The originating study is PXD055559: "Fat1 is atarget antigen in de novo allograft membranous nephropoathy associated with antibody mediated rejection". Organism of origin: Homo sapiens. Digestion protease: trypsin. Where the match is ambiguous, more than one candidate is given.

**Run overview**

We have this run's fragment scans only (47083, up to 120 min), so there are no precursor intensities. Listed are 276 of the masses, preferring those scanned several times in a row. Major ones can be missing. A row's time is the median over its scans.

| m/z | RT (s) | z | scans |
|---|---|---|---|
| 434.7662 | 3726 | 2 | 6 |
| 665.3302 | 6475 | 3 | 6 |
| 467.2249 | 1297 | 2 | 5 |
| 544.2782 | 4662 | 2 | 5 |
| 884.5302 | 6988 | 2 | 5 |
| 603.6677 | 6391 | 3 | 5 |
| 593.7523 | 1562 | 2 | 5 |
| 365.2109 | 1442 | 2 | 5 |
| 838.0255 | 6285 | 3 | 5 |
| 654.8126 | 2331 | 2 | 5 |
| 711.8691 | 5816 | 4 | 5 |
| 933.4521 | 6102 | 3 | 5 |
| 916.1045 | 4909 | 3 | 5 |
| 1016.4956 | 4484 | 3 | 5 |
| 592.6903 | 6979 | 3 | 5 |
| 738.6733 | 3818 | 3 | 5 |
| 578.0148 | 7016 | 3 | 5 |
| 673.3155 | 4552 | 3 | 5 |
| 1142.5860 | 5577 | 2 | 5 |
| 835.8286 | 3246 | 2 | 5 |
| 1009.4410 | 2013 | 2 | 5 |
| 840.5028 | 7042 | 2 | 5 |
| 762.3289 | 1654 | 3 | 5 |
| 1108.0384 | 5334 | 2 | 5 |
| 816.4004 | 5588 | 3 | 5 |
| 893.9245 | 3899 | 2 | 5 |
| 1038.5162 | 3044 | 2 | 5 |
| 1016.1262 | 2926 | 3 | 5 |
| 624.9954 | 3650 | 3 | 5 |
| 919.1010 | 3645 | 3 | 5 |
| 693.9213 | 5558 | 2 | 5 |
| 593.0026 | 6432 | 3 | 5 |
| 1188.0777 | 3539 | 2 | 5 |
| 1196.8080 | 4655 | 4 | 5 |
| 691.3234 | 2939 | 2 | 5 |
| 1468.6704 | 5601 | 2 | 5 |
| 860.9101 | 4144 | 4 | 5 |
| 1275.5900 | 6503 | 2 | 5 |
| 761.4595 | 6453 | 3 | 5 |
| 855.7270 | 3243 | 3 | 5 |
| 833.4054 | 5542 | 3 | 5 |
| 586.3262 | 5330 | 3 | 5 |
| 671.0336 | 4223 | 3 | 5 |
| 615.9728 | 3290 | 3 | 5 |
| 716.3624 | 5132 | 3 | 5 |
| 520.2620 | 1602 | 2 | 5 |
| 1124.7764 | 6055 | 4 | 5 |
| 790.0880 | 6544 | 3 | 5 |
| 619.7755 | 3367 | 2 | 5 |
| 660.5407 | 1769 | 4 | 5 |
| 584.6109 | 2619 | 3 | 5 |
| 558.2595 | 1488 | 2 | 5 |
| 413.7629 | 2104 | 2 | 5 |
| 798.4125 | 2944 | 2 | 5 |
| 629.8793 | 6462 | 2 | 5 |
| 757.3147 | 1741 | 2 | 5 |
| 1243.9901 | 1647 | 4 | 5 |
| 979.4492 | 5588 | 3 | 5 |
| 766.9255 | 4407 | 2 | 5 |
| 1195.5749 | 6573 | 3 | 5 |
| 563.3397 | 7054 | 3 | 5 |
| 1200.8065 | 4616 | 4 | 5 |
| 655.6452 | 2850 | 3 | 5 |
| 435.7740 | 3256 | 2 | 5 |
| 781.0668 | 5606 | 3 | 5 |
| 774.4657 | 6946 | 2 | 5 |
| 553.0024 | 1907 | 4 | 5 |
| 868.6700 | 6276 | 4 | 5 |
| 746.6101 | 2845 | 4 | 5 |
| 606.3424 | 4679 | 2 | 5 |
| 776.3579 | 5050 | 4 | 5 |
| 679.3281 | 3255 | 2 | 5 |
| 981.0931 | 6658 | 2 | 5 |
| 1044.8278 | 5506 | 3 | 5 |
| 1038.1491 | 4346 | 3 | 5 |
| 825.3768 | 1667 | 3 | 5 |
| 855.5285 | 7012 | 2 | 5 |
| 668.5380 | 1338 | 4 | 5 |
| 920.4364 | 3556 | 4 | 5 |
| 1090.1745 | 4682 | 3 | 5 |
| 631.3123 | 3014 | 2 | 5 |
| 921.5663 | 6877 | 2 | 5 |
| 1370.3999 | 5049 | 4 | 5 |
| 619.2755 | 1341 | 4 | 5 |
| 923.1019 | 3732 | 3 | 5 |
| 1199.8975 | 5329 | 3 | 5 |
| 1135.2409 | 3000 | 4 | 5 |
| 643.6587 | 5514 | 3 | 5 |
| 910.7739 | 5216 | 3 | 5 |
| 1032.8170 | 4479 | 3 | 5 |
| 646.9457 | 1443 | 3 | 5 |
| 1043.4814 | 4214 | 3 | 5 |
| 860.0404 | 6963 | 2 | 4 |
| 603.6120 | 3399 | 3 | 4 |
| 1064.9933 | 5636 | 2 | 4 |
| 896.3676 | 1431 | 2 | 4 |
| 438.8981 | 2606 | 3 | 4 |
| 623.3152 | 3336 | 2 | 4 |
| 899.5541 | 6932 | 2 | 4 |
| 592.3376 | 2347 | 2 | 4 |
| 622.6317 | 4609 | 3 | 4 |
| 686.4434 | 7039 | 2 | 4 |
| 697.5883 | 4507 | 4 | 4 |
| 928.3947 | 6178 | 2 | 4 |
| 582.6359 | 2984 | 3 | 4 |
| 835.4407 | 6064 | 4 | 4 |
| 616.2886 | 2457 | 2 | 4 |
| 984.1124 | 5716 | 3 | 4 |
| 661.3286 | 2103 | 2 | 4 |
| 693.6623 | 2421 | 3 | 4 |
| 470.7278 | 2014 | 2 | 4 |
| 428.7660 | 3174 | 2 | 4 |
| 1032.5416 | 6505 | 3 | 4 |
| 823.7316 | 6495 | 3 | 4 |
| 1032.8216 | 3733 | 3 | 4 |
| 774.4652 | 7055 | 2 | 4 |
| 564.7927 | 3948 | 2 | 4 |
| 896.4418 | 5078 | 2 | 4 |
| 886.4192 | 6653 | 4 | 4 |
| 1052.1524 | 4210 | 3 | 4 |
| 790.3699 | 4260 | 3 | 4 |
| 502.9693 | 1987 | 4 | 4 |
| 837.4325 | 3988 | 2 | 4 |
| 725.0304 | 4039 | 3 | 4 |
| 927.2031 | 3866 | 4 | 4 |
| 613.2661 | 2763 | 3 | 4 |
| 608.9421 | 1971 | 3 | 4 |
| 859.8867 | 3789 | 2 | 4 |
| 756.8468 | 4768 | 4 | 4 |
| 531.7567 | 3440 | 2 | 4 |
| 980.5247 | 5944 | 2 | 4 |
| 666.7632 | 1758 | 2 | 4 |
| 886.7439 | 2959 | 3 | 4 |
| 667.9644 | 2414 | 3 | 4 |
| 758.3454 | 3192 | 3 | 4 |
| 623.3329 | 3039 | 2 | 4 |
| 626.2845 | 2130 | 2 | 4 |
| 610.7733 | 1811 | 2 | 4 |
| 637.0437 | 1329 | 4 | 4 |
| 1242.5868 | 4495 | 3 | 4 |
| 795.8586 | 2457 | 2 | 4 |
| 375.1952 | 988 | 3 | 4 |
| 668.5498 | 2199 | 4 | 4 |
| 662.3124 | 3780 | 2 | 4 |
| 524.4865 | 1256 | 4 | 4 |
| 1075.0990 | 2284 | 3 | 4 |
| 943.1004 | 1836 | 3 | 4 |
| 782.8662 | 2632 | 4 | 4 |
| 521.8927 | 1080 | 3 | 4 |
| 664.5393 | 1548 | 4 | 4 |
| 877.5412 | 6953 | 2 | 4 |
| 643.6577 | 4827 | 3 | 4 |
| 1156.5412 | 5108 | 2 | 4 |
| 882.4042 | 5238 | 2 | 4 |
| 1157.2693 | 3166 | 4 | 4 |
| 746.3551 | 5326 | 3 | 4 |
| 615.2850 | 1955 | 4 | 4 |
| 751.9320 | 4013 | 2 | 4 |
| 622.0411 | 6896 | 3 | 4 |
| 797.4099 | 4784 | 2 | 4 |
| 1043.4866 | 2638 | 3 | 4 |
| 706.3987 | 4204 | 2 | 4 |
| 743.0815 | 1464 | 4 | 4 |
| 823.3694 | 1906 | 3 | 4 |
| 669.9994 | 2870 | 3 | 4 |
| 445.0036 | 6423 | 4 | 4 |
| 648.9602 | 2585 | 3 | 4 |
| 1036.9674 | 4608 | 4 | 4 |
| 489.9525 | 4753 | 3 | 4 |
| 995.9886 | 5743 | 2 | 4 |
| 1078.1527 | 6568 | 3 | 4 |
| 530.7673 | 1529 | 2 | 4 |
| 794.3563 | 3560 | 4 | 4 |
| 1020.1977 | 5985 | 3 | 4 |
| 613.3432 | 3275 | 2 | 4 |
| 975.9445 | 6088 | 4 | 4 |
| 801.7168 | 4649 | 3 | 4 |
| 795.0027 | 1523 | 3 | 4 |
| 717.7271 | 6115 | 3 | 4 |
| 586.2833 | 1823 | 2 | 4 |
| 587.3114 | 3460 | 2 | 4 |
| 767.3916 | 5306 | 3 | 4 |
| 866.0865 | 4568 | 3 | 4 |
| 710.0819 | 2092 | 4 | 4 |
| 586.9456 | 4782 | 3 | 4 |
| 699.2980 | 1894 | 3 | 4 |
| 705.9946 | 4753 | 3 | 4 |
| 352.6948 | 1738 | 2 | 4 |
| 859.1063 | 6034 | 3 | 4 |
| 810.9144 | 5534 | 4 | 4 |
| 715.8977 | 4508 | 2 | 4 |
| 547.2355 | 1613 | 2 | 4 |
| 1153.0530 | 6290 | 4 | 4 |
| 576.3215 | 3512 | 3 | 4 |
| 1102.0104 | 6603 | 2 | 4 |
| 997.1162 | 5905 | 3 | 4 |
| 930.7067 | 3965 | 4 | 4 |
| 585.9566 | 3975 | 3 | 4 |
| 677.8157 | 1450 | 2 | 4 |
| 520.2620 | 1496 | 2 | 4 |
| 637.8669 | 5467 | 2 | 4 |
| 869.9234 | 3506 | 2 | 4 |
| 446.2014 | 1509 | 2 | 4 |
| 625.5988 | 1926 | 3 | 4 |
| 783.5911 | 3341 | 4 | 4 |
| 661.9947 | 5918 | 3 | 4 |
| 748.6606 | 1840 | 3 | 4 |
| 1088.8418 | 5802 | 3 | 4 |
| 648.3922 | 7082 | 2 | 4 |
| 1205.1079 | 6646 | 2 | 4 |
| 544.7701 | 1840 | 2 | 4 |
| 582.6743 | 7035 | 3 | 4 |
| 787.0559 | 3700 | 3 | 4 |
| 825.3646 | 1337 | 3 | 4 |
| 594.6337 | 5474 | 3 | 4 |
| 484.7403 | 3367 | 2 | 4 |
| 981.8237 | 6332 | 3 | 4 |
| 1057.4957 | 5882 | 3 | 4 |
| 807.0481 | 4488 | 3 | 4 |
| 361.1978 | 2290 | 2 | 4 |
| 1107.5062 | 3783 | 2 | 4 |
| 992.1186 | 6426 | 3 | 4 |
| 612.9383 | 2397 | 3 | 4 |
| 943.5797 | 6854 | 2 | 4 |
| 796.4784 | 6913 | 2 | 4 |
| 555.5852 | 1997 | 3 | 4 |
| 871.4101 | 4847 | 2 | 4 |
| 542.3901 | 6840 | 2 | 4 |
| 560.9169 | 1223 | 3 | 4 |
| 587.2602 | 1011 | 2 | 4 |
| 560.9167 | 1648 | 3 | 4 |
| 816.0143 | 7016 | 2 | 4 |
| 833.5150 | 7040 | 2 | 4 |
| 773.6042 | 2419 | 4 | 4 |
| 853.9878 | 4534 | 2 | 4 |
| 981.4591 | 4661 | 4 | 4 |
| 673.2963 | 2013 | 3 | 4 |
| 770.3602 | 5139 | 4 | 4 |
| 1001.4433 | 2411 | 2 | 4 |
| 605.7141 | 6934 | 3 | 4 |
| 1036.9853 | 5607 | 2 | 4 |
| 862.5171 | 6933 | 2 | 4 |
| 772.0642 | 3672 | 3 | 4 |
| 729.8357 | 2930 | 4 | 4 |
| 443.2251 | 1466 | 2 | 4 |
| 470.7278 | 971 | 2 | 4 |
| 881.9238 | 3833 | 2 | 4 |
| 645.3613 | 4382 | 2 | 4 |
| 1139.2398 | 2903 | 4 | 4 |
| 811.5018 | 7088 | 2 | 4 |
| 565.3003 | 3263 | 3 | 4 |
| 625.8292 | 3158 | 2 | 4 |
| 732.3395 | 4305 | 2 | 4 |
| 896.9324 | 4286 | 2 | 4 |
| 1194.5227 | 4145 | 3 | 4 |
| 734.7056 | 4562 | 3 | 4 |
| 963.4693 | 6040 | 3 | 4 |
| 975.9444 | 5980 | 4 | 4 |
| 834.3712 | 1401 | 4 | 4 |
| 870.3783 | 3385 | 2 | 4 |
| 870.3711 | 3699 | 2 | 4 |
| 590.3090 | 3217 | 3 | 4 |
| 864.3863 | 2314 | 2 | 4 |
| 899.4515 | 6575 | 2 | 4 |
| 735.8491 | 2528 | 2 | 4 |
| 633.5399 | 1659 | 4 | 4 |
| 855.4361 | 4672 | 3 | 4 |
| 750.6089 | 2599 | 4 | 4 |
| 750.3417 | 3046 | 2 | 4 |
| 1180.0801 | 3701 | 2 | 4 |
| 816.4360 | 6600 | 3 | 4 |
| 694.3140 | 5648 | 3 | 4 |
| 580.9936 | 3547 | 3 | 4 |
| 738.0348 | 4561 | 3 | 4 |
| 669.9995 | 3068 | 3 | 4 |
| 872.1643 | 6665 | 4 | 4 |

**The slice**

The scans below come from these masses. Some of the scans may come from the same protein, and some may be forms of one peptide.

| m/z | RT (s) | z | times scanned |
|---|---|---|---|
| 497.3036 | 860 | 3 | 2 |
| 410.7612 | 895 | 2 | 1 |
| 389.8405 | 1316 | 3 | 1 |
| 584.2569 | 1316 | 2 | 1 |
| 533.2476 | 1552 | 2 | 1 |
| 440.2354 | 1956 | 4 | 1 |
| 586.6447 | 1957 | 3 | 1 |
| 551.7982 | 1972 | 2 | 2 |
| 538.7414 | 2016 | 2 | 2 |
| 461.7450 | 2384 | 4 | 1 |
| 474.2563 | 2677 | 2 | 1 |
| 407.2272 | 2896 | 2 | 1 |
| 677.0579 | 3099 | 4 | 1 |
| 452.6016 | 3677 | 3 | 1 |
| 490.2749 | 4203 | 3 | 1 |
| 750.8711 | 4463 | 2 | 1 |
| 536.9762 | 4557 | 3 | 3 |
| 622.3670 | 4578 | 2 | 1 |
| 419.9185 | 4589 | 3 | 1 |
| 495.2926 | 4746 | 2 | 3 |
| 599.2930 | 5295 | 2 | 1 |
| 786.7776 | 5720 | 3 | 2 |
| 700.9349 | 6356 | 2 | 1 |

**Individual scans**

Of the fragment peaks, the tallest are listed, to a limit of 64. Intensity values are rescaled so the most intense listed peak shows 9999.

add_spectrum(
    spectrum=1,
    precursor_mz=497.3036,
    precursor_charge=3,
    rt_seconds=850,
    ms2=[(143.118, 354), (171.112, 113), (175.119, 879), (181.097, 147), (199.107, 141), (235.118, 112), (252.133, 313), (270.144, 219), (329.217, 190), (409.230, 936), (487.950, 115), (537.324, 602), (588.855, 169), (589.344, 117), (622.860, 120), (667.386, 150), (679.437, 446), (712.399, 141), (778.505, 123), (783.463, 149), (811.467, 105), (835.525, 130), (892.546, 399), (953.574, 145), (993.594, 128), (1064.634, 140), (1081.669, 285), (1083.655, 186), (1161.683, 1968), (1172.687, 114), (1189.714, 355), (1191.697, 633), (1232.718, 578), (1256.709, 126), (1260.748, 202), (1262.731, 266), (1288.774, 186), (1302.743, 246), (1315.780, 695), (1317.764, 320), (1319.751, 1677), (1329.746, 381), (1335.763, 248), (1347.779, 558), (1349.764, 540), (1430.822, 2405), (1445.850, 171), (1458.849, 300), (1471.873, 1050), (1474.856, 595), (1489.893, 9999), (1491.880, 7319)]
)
Putative IDs: unassigned

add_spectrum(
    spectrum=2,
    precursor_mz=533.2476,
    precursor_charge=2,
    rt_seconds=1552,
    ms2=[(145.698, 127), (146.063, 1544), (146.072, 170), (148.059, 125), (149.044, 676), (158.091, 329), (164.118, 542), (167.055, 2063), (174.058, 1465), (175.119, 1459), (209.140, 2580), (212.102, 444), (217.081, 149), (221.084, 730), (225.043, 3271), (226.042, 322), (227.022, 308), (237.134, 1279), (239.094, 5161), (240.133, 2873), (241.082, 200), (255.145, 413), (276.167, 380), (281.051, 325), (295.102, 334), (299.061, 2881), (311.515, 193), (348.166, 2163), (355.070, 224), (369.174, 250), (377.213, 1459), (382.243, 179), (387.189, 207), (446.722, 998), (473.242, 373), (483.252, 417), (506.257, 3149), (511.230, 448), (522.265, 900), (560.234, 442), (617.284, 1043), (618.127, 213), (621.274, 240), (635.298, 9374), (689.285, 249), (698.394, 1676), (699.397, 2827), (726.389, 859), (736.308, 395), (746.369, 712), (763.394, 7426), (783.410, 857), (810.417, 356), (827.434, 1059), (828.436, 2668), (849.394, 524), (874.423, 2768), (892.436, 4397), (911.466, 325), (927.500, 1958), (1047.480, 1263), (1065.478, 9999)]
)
Putative IDs:
#1 (ac)-MEKEETTR (very high)
Fragment matches: 146.063 is a1, 158.091 is y1-NH3, 174.058 is b1, 175.119 is y1, 276.167 is y2, 369.174 is internal EKE-H2O, 377.213 is y3, 387.189 is internal EKE, 446.722 is y7²⁺, 506.257 is y4, 560.234 is b4, 617.284 is y5-H2O, 635.298 is y5, 689.285 is b5, 746.369 is y6-NH3, 763.394 is y6, 874.423 is y7-H2O, 892.436 is y7

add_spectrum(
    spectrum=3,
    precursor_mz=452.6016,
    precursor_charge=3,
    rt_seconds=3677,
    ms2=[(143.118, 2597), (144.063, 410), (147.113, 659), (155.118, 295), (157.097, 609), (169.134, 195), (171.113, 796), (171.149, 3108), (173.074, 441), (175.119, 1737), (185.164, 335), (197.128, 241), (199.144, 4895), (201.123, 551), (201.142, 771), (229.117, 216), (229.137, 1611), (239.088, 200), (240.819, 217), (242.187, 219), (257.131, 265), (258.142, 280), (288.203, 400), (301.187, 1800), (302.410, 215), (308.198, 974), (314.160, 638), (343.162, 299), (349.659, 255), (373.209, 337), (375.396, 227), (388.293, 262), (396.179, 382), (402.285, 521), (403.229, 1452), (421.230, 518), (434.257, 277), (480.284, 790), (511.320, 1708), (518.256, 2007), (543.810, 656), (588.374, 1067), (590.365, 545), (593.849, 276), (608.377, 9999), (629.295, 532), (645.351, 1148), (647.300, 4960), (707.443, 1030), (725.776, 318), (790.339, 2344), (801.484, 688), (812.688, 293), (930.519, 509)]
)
Putative IDs:
#1 GIVGVENVAELKK (high)
Fragment matches: 143.118 is a2, 147.113 is y1, 171.113 is b2, 242.187 is a3, 388.293 is y3, 543.810 is y10²⁺, 588.374 is y5, 801.484 is y7, 930.519 is y8
Further peaks fit a co-eluting peptide: VVVPPLPGK (2+), giving 199.144 is b2, 301.187 is y3, 511.320 is y5, 608.377 is y6, 707.443 is y7

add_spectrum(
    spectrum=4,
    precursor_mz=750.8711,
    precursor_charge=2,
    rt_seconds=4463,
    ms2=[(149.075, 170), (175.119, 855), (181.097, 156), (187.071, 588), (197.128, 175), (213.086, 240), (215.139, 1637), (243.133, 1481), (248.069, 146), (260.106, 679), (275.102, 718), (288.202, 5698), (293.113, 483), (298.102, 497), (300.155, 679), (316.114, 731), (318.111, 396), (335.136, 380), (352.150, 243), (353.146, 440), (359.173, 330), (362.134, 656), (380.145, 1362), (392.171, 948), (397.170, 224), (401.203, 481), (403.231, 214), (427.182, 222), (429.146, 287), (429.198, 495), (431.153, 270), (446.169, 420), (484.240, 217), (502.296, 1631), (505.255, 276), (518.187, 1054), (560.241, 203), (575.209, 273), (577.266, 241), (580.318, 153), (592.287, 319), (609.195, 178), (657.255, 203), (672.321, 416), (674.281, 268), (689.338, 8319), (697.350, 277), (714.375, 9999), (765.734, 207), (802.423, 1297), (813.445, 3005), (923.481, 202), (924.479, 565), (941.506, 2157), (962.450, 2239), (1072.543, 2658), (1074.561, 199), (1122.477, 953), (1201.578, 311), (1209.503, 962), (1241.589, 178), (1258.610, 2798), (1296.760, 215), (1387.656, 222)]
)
Putative IDs:
#1 IEGEMQVPDVDIR (very high)
Fragment matches: 175.119 is y1, 187.071 is internal EG, 197.128 is internal VP, 213.086 is internal PD, 215.139 is a2, 243.133 is b2, 260.106 is internal MQ, 288.202 is y2, 298.102 is internal EGE-H2O, 300.155 is b3, 316.114 is internal EGE, 318.111 is internal GEM, 359.173 is internal MQV, 401.203 is a4, 403.231 is y3, 427.182 is internal PDVD, 429.198 is b4, 446.169 is internal GEMQ, 502.296 is y4, 560.241 is b5, 592.287 is y10-H2O²⁺, 697.350 is y6-NH3, 714.375 is y6, 813.445 is y7, 924.479 is y8-NH3, 941.506 is y8, 1072.543 is y9, 1201.578 is y10, 1241.589 is y11-NH3, 1258.610 is y11, 1387.656 is y12

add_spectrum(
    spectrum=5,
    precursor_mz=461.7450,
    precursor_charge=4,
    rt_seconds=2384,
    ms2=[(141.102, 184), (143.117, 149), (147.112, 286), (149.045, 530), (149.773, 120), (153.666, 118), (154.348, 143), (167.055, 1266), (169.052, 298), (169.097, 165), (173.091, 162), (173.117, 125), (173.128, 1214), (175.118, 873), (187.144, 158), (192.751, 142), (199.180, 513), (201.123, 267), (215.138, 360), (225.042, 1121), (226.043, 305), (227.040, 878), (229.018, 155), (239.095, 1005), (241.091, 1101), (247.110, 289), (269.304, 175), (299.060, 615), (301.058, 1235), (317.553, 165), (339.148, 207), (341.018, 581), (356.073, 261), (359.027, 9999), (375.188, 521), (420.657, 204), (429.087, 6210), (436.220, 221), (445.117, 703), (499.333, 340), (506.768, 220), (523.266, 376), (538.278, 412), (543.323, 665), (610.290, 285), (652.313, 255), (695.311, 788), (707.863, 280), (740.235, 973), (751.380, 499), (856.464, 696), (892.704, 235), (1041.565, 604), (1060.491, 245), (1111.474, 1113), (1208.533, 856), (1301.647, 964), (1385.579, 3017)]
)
Putative IDs:
#1 LTQSLDSDKPMEPVKR (high)
Fragment matches: 175.118 is y1, 187.144 is a2, 215.138 is b2, 499.333 is y4, 707.863 is y12²⁺, 751.380 is y13²⁺, 856.464 is y7, 1301.647 is y11

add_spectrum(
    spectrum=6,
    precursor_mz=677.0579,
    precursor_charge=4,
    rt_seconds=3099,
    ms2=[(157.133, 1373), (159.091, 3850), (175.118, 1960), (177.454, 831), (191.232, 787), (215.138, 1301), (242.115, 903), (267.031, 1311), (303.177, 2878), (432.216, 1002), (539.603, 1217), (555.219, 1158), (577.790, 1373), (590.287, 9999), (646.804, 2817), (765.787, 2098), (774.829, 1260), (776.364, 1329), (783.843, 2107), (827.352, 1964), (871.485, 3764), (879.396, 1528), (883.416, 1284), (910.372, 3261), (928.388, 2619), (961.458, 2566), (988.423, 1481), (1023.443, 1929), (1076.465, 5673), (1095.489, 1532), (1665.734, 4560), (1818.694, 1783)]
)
Putative IDs:
#1 FNAHGDANTIVC(cam)NSKDGGAWGTEQR (high)
Fragment matches: 159.091 is imm. W, 175.118 is y1, 215.138 is internal TI, 303.177 is y2, 432.216 is y3, 590.287 is y5, 774.829 is y14-NH3²⁺, 776.364 is y6, 910.372 is b9-H2O, 928.388 is b9, 1076.465 is y10

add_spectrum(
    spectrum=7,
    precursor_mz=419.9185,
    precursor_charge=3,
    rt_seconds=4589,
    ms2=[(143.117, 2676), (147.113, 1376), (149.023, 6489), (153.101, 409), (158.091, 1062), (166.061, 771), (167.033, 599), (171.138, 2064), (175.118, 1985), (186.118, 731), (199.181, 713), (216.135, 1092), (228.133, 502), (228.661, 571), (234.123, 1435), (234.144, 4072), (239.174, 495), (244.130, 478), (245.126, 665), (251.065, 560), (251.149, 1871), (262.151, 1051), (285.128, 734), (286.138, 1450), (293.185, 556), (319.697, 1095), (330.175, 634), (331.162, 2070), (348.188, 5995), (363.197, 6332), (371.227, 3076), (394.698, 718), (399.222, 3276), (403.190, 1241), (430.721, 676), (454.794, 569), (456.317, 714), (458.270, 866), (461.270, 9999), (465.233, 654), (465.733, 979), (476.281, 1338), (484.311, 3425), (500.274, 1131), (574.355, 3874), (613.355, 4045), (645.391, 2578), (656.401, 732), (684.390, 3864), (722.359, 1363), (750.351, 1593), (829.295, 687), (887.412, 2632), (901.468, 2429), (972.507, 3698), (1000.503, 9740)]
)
Putative IDs:
#1 LK(me)DLEALLNSK (high)
Fragment matches: 147.113 is y1, 186.118 is b3²⁺, 216.135 is y2-H2O, 228.133 is internal LN, 234.144 is y2, 239.174 is b2-NH3, 330.175 is y3-H2O, 331.162 is y3-NH3, 348.188 is y3, 371.227 is b3, 456.317 is a4, 461.270 is y4, 484.311 is b4, 574.355 is y5, 613.355 is b5, 645.391 is y6, 684.390 is b6

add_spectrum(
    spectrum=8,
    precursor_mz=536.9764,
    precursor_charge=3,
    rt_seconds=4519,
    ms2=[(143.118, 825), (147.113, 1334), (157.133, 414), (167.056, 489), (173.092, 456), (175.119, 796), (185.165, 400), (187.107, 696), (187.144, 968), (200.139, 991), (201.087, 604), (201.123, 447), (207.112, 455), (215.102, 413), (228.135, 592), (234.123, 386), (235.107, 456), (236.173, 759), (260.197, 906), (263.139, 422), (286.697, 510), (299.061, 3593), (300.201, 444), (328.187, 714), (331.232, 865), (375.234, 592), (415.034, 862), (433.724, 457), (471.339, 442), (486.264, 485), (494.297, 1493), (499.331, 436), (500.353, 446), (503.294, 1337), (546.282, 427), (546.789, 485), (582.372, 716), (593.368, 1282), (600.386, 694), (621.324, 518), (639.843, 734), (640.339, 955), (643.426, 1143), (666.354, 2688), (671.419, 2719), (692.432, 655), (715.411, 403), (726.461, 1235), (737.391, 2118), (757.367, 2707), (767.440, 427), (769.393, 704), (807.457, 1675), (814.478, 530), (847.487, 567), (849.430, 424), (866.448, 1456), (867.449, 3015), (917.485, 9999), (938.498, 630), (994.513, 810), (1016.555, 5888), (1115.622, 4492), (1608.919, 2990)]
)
Putative IDs:
#1 RK(me)TVTAMDVVYALK (moderate)
#2 R(me)KTVTAMDVVYALK (very low)
The site of the modification is ambiguous.
Fragment matches for the first candidate: 147.113 is y1, 173.092 is internal TA, 187.107 is internal DV-CO, 201.123 is internal TV, 207.112 is internal YA-CO, 215.102 is internal DV, 235.107 is internal YA, 260.197 is y2, 263.139 is internal VY, 331.232 is y3, 471.339 is a4, 494.297 is y4, 499.331 is b4, 546.789 is y10-H2O²⁺, 582.372 is b5-H2O, 593.368 is y5, 600.386 is b5, 639.843 is b11²⁺, 643.426 is a6, 666.354 is b12-H2O²⁺, 671.419 is b6, 692.432 is y6, 807.457 is y7, 917.485 is b8, 938.498 is y8, 1016.555 is b9, 1115.622 is b10, 1608.919 is precursor

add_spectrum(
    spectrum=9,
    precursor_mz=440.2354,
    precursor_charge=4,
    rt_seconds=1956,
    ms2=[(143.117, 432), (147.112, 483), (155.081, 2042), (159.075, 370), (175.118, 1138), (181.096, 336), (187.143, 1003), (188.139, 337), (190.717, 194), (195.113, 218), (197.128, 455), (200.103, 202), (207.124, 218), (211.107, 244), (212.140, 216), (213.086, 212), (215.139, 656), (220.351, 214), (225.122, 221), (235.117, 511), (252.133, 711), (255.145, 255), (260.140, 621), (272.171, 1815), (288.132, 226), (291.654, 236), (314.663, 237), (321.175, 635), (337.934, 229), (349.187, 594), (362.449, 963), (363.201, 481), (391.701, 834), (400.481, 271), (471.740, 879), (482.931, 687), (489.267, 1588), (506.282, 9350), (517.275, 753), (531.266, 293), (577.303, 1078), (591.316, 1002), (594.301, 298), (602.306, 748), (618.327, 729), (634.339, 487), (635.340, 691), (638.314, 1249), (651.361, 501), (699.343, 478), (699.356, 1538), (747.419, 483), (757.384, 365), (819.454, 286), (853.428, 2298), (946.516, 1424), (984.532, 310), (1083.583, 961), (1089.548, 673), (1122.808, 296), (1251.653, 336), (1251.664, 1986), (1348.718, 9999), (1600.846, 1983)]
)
Putative IDs:
#1 GTPGPPPAHGAALQPHPR (very high)
Fragment matches: 155.081 is internal PG, 159.075 is b2, 175.118 is y1, 195.113 is internal PP, 200.103 is internal GAA, 207.124 is internal PH-CO, 235.117 is internal PH, 252.133 is internal PGP, 255.145 is y2-NH3, 272.171 is y2, 349.187 is internal PGPP, 363.201 is internal PPPA, 506.282 is y4, 517.275 is internal PGPPPA, 531.266 is internal PPAHGA, 634.339 is y5, 747.419 is y6, 946.516 is y9, 1083.583 is y10, 1251.664 is y12, 1348.718 is y13

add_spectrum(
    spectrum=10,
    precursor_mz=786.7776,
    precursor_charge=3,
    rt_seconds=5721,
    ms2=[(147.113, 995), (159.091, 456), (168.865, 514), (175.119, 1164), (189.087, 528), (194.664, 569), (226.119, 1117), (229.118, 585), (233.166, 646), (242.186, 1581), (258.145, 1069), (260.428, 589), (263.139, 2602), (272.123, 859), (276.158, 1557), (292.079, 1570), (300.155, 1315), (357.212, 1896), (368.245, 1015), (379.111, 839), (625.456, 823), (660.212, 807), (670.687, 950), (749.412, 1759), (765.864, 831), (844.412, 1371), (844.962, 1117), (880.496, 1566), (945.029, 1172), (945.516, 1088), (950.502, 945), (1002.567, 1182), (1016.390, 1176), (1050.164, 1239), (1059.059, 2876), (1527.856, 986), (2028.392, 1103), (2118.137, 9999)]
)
Putative IDs: unassigned

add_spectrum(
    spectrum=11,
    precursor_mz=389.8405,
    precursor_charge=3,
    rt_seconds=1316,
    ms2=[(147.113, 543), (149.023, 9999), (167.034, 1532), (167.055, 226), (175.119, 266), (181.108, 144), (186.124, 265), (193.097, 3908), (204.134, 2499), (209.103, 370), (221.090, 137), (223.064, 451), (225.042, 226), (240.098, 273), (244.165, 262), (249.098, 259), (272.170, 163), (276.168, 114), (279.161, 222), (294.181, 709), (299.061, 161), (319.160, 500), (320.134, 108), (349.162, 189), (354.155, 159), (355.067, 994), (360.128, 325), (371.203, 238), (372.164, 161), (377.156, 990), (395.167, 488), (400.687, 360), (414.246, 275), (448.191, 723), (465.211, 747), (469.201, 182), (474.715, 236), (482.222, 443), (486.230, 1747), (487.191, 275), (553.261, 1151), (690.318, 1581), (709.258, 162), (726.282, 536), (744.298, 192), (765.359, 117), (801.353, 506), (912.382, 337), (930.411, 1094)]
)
Putative IDs:
#1 GYEQHAYDGK (very high)
Fragment matches: 147.113 is y1, 186.124 is y2-H2O, 193.097 is a2, 204.134 is y2, 221.090 is b2, 319.160 is y3, 372.164 is internal HAY, 377.156 is internal EQH-H2O, 395.167 is internal EQH, 400.687 is y7-H2O²⁺, 465.211 is y8-H2O²⁺, 482.222 is y4, 487.191 is internal HAYD, 553.261 is y5, 690.318 is y6, 801.353 is y7-NH3

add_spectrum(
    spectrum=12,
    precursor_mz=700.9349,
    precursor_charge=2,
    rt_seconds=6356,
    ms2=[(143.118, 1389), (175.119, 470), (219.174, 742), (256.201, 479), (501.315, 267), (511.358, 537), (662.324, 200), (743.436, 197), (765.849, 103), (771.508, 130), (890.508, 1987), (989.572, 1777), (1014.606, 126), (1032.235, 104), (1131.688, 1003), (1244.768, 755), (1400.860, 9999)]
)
Putative IDs:
#1 GVLK(me)VFLENVIR (high)
Fragment matches: 175.119 is y1, 501.315 is y4, 511.358 is b5, 743.436 is y6, 771.508 is b7, 890.508 is y7, 989.572 is y8, 1014.606 is b9, 1131.688 is y9, 1244.768 is y10, 1400.860 is precursor

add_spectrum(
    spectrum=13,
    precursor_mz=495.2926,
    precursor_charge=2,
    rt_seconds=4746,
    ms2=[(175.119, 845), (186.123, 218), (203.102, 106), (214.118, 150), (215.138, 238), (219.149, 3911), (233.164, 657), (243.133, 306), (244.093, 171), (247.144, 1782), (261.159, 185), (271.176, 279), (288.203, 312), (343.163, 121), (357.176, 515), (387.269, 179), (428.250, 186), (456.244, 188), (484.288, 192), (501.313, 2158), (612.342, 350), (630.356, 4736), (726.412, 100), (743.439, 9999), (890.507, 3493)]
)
Compared with scan 12, this peptide measures about 411.28 Da lighter. The peaks in common include scan 12's y1, y4, y6 and y7.
Putative IDs:
#1 VFLENVIR (very high)
Fragment matches: 175.119 is y1, 186.123 is internal NV-CO, 214.118 is internal NV, 215.138 is internal LE-CO, 219.149 is a2, 233.164 is internal FL-CO, 243.133 is internal LE, 244.093 is internal EN, 247.144 is b2, 261.159 is internal FL, 271.176 is y2-NH3, 288.203 is y2, 343.163 is internal ENV, 357.176 is internal LEN, 387.269 is y3, 456.244 is internal LENV, 484.288 is y4-NH3, 501.313 is y4, 612.342 is y5-H2O, 630.356 is y5, 726.412 is y6-NH3, 743.439 is y6, 890.507 is y7

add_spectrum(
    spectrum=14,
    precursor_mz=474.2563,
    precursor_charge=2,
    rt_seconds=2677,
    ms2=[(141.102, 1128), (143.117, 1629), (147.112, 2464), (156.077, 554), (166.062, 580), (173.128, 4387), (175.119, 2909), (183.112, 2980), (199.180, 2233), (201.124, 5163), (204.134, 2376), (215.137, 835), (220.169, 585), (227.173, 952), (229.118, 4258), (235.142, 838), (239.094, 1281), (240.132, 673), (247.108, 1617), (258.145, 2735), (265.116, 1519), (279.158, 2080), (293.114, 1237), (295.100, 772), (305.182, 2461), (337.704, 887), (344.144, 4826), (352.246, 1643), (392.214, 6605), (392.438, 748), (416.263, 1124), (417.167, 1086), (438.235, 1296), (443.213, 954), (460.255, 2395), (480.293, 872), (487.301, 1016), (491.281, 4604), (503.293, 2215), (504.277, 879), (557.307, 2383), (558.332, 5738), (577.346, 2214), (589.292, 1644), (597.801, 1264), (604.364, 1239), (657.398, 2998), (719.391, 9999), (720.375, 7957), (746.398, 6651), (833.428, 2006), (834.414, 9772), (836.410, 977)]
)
Putative IDs:
#1 LDDLVSTGK (very high)
Fragment matches: 147.112 is y1, 201.124 is a2, 204.134 is y2, 229.118 is b2, 305.182 is y3, 344.144 is b3, 392.214 is y4, 443.213 is internal DDLV, 491.281 is y5, 604.364 is y6, 719.391 is y7, 834.414 is y8

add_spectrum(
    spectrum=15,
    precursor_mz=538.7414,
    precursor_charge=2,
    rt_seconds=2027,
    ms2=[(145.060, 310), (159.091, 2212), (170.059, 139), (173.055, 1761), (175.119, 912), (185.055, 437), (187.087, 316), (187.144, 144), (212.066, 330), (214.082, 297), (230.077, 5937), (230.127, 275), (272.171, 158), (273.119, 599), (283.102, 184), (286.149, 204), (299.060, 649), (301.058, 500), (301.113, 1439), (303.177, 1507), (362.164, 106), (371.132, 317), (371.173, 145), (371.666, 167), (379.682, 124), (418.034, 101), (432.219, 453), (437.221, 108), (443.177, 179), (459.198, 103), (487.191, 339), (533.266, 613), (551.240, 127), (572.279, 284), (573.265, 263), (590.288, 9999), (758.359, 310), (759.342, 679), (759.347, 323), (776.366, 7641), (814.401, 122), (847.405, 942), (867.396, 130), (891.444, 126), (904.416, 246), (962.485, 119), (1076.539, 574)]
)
Relative to scan 6, the neutral mass is about 1628.73 Da lighter. The peaks in common include scan 6's y1, y2, y3, y5 and y6.
Putative IDs:
#1 DGGAWGTEQR (very high)
Fragment matches: 145.060 is a2, 159.091 is imm. W, 173.055 is b2, 175.119 is y1, 212.066 is b3-H2O, 230.077 is b3, 273.119 is a4, 283.102 is b4-H2O, 286.149 is y2-NH3, 301.113 is b4, 303.177 is y2, 379.682 is y6-H2O²⁺, 432.219 is y3, 459.198 is a5, 487.191 is b5, 533.266 is y4, 572.279 is y5-H2O, 573.265 is y5-NH3, 590.288 is y5, 758.359 is y6-H2O, 759.342 is y6-NH3, 776.366 is y6, 847.405 is y7

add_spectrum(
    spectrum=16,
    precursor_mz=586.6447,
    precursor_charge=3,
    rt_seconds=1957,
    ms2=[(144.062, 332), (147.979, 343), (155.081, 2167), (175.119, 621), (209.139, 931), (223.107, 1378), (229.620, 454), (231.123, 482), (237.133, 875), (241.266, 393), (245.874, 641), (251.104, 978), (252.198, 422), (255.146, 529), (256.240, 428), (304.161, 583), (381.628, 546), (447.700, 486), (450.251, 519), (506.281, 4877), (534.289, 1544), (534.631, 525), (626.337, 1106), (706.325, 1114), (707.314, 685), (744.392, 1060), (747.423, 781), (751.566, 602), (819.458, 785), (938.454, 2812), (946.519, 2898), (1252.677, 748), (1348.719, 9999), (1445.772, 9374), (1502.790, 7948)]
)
Same neutral mass as scan 9, at another charge and at about the same time. Recurring here: scan 9's y1, y4, y6, y9 and y13.
Putative IDs:
#1 GTPGPPPAHGAALQPHPR (high)
Fragment matches: 155.081 is internal PG, 175.119 is y1, 255.146 is y2-NH3, 506.281 is y4, 626.337 is y12²⁺, 747.423 is y6, 946.519 is y9, 1348.719 is y13, 1445.772 is y14, 1502.790 is y15

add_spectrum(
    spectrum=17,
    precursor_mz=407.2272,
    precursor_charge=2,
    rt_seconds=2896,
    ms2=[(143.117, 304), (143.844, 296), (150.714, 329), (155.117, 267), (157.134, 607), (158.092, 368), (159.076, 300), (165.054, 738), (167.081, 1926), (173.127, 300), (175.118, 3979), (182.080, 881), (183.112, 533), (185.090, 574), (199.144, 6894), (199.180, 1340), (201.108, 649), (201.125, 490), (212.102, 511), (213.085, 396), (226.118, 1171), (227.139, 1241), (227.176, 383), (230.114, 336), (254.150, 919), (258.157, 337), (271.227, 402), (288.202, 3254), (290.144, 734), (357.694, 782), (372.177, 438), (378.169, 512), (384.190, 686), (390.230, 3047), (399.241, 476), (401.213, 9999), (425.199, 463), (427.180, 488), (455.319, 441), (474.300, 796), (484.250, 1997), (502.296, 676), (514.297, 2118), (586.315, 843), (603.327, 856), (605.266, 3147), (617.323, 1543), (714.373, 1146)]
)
Relative to scan 4, this peptide measures about 687.29 Da lighter. Shared peaks include scan 4's y1, y2, y4 and y6.
Putative IDs:
#1 VPDVDIR (high)
Fragment matches: 158.092 is y1-NH3, 175.118 is y1, 288.202 is y2, 357.694 is y6²⁺, 502.296 is y4, 617.323 is y5, 714.373 is y6

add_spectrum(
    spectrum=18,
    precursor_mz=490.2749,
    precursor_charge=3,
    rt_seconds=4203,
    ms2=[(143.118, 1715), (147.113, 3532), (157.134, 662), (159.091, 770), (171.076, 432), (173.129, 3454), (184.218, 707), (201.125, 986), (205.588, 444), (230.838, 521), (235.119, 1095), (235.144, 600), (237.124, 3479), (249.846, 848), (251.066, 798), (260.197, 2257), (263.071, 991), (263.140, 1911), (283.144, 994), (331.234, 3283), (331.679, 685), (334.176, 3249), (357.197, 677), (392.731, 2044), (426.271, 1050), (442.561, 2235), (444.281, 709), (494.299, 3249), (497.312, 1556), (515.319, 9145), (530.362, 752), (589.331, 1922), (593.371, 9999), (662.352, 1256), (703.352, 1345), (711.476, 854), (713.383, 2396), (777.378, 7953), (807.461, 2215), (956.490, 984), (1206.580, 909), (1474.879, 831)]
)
Putative IDs:
#1 K(me)TVTAM(ox)DVVYALK (high)
Fragment matches: 147.113 is y1, 173.129 is internal TV-CO, 201.125 is internal TV, 235.144 is internal VY-CO, 260.197 is y2, 263.071 is internal M(ox)D, 263.140 is internal VY, 331.234 is y3, 331.679 is b6²⁺, 334.176 is internal VYA, 426.271 is b4-H2O, 444.281 is b4, 494.299 is y4, 497.312 is b5-H2O, 515.319 is b5, 593.371 is y5, 662.352 is b6, 713.383 is b7-CH4SO, 777.378 is b7, 807.461 is y7

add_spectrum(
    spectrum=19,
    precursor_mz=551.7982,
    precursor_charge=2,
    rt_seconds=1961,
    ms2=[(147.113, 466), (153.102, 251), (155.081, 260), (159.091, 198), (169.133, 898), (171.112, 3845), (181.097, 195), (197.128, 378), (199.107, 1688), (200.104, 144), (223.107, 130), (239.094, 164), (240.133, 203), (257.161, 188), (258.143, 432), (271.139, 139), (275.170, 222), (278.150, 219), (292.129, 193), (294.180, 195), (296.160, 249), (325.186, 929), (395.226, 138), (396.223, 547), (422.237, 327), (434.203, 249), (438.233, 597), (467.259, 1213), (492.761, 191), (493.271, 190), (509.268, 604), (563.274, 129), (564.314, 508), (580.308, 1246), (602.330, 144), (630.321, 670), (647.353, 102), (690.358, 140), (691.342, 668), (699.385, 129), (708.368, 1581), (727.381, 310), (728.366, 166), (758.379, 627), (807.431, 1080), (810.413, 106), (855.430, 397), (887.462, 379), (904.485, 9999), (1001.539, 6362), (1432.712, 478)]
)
Putative IDs:
#1 TIIHDTQFK (moderate)
Fragment matches: 147.113 is y1, 197.128 is b2-H2O, 294.180 is y2, 422.237 is y3, 492.761 is y8-NH3²⁺, 580.308 is b5, 1001.539 is y8

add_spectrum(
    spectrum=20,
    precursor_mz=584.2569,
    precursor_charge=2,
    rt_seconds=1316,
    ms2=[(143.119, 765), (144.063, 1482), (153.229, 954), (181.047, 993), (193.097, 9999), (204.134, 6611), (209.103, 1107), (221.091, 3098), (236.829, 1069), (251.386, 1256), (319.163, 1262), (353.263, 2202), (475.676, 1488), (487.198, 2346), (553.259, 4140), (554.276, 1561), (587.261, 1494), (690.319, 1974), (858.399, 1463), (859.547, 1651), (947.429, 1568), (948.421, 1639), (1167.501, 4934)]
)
Same neutral mass as scan 11, in a different charge state and at about the same time. Recurring here: that scan's b2, y2, y3, y5 and y6.
Putative IDs:
#1 GYEQHAYDGK (very high)
Fragment matches: 193.097 is a2, 204.134 is y2, 209.103 is internal HA, 221.091 is b2, 319.163 is y3, 553.259 is y5, 690.319 is y6, 947.429 is y8, 1167.501 is precursor

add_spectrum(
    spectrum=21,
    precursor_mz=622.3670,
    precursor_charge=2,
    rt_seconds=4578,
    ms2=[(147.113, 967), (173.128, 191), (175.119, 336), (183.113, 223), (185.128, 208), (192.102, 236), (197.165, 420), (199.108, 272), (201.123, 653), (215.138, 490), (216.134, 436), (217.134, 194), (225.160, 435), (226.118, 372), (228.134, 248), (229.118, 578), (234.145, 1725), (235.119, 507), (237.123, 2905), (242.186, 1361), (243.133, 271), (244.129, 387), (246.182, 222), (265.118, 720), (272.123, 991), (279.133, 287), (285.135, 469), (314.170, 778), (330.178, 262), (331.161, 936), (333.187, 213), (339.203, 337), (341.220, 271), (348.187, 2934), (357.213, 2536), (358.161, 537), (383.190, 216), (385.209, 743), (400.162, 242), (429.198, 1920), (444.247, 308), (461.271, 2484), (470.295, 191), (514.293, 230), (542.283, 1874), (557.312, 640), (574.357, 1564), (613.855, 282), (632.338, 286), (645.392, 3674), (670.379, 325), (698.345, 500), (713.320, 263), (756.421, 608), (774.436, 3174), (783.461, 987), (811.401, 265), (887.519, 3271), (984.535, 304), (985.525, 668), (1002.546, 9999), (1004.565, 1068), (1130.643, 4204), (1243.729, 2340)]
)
Against scan 7, this peptide measures about 14.01 Da lighter. Shared peaks include that scan's y1, y2, y3, y4, y5 and y6. Shifted by that mass: that scan's b3 to 357.213, b4 to 470.295, b6 to 670.379.
Putative IDs:
#1 LKDLEALLNSK (very high)
Fragment matches: 147.113 is y1, 185.128 is internal AL, 201.123 is internal DL-CO, 215.138 is internal LE-CO, 216.134 is y2-H2O, 225.160 is b2-NH3, 228.134 is internal LN, 229.118 is internal DL, 234.145 is y2, 242.186 is b2, 243.133 is internal LE, 244.129 is internal KD, 314.170 is internal LEA, 330.178 is y3-H2O, 331.161 is y3-NH3, 339.203 is b3-H2O, 341.220 is internal LLN, 348.187 is y3, 357.213 is b3, 358.161 is internal DLE, 429.198 is internal DLEA, 444.247 is y4-NH3, 461.271 is y4, 470.295 is b4, 557.312 is y10-NH3²⁺, 574.357 is y5, 613.855 is precursor-NH3²⁺, 645.392 is y6, 670.379 is b6, 756.421 is y7-H2O, 774.436 is y7, 783.461 is b7, 887.519 is y8, 984.535 is y9-H2O, 985.525 is y9-NH3, 1002.546 is y9, 1130.643 is y10, 1243.729 is precursor

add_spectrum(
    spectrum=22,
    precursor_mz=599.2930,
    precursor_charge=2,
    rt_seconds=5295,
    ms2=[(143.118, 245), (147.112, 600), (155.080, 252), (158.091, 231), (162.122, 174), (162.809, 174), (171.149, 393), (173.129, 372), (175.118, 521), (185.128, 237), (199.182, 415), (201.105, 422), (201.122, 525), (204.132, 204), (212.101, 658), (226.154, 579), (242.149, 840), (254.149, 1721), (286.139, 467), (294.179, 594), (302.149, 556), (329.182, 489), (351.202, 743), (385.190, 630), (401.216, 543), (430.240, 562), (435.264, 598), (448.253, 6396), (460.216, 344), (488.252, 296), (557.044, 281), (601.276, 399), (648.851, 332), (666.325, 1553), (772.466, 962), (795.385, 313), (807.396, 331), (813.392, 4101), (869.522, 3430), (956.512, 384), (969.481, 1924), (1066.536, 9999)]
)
Putative IDs:
#1 MPK(fo)FSMPGFK (high)
Fragment matches: 147.112 is y1, 155.080 is internal PG, 201.105 is a2, 226.154 is internal PK(fo)-CO, 254.149 is internal PK(fo), 294.179 is y2, 302.149 is internal PGF, 351.202 is y3, 385.190 is b3, 401.216 is internal PK(fo)F, 430.240 is y4-H2O, 448.253 is y4, 601.276 is b5-H2O, 666.325 is y6, 795.385 is y7-H2O, 813.392 is y7, 969.481 is y8, 1066.536 is y9

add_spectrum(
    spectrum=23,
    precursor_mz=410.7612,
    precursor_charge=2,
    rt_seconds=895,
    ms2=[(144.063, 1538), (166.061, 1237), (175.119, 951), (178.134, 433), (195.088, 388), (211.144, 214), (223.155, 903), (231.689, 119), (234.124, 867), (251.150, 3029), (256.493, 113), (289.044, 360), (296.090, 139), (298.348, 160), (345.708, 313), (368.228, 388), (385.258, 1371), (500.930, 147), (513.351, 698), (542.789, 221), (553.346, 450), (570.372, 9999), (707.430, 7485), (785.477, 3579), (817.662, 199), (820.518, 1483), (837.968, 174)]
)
Putative IDs:
#1 LHGKPIR (very high)
Fragment matches: 175.119 is y1, 195.088 is internal HG, 211.144 is internal PI, 223.155 is a2, 251.150 is b2, 345.708 is y6-NH3²⁺, 368.228 is y3-NH3, 385.258 is y3, 513.351 is y4, 553.346 is y5-NH3, 570.372 is y5, 707.430 is y6, 820.518 is precursor

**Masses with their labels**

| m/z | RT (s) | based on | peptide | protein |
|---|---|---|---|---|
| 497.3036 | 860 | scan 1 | no label | - |
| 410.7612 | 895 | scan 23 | LHGKPIR | PTBP1 |
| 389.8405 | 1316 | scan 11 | GYEQHAYDGK | HLA-H |
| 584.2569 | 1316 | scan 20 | GYEQHAYDGK | HLA-H |
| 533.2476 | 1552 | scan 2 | (ac)-MEKEETTR | AHNAK |
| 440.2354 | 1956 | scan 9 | GTPGPPPAHGAALQPHPR | TRIP6 |
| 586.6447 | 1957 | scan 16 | GTPGPPPAHGAALQPHPR | TRIP6 |
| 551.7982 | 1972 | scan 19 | TIIHDTQFK (uncertain) | TTN, if the peptide is right |
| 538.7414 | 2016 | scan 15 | DGGAWGTEQR | LGALS1 |
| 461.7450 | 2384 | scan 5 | LTQSLDSDKPMEPVKR | RAPH1 |
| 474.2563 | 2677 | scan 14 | LDDLVSTGK | DDX1 |
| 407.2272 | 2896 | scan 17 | VPDVDIR | AHNAK |
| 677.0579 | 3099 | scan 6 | FNAHGDANTIVC(cam)NSKDGGAWGTEQR | LGALS1 |
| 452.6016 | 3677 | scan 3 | GIVGVENVAELKK | PYGL |
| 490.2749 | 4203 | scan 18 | K(me)TVTAM(ox)DVVYALK | H4C1 |
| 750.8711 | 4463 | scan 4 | IEGEMQVPDVDIR | AHNAK |
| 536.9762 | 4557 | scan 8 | RK(me)TVTAMDVVYALK (site uncertain) | H4C1 |
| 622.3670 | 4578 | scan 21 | LKDLEALLNSK | LMNA |
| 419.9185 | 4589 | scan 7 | LK(me)DLEALLNSK | LMNA |
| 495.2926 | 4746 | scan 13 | VFLENVIR | H4C1 |
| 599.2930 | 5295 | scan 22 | MPK(fo)FSMPGFK | AHNAK |
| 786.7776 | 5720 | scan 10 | no label | - |
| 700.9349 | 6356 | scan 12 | GVLK(me)VFLENVIR | H4C1 |

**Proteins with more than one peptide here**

- Scans 2, 4, 17 and 22: 4 peptides of Neuroblast differentiation-associated protein AHNAK (AHNAK, Q09666). These scans cover residues 1-8, 882-891 and 1092-1104 of its 5890 residues.
- Scans 6 and 15: 2 peptides of Galectin-1 (LGALS1, P09382). These scans cover residues 50-74 of its 135 residues.
- Scans 8, 12, 13 and 18: 4 peptides of Histone H4 (H4C1, P62805). These scans cover residues 57-68 and 79-92 of its 103 residues.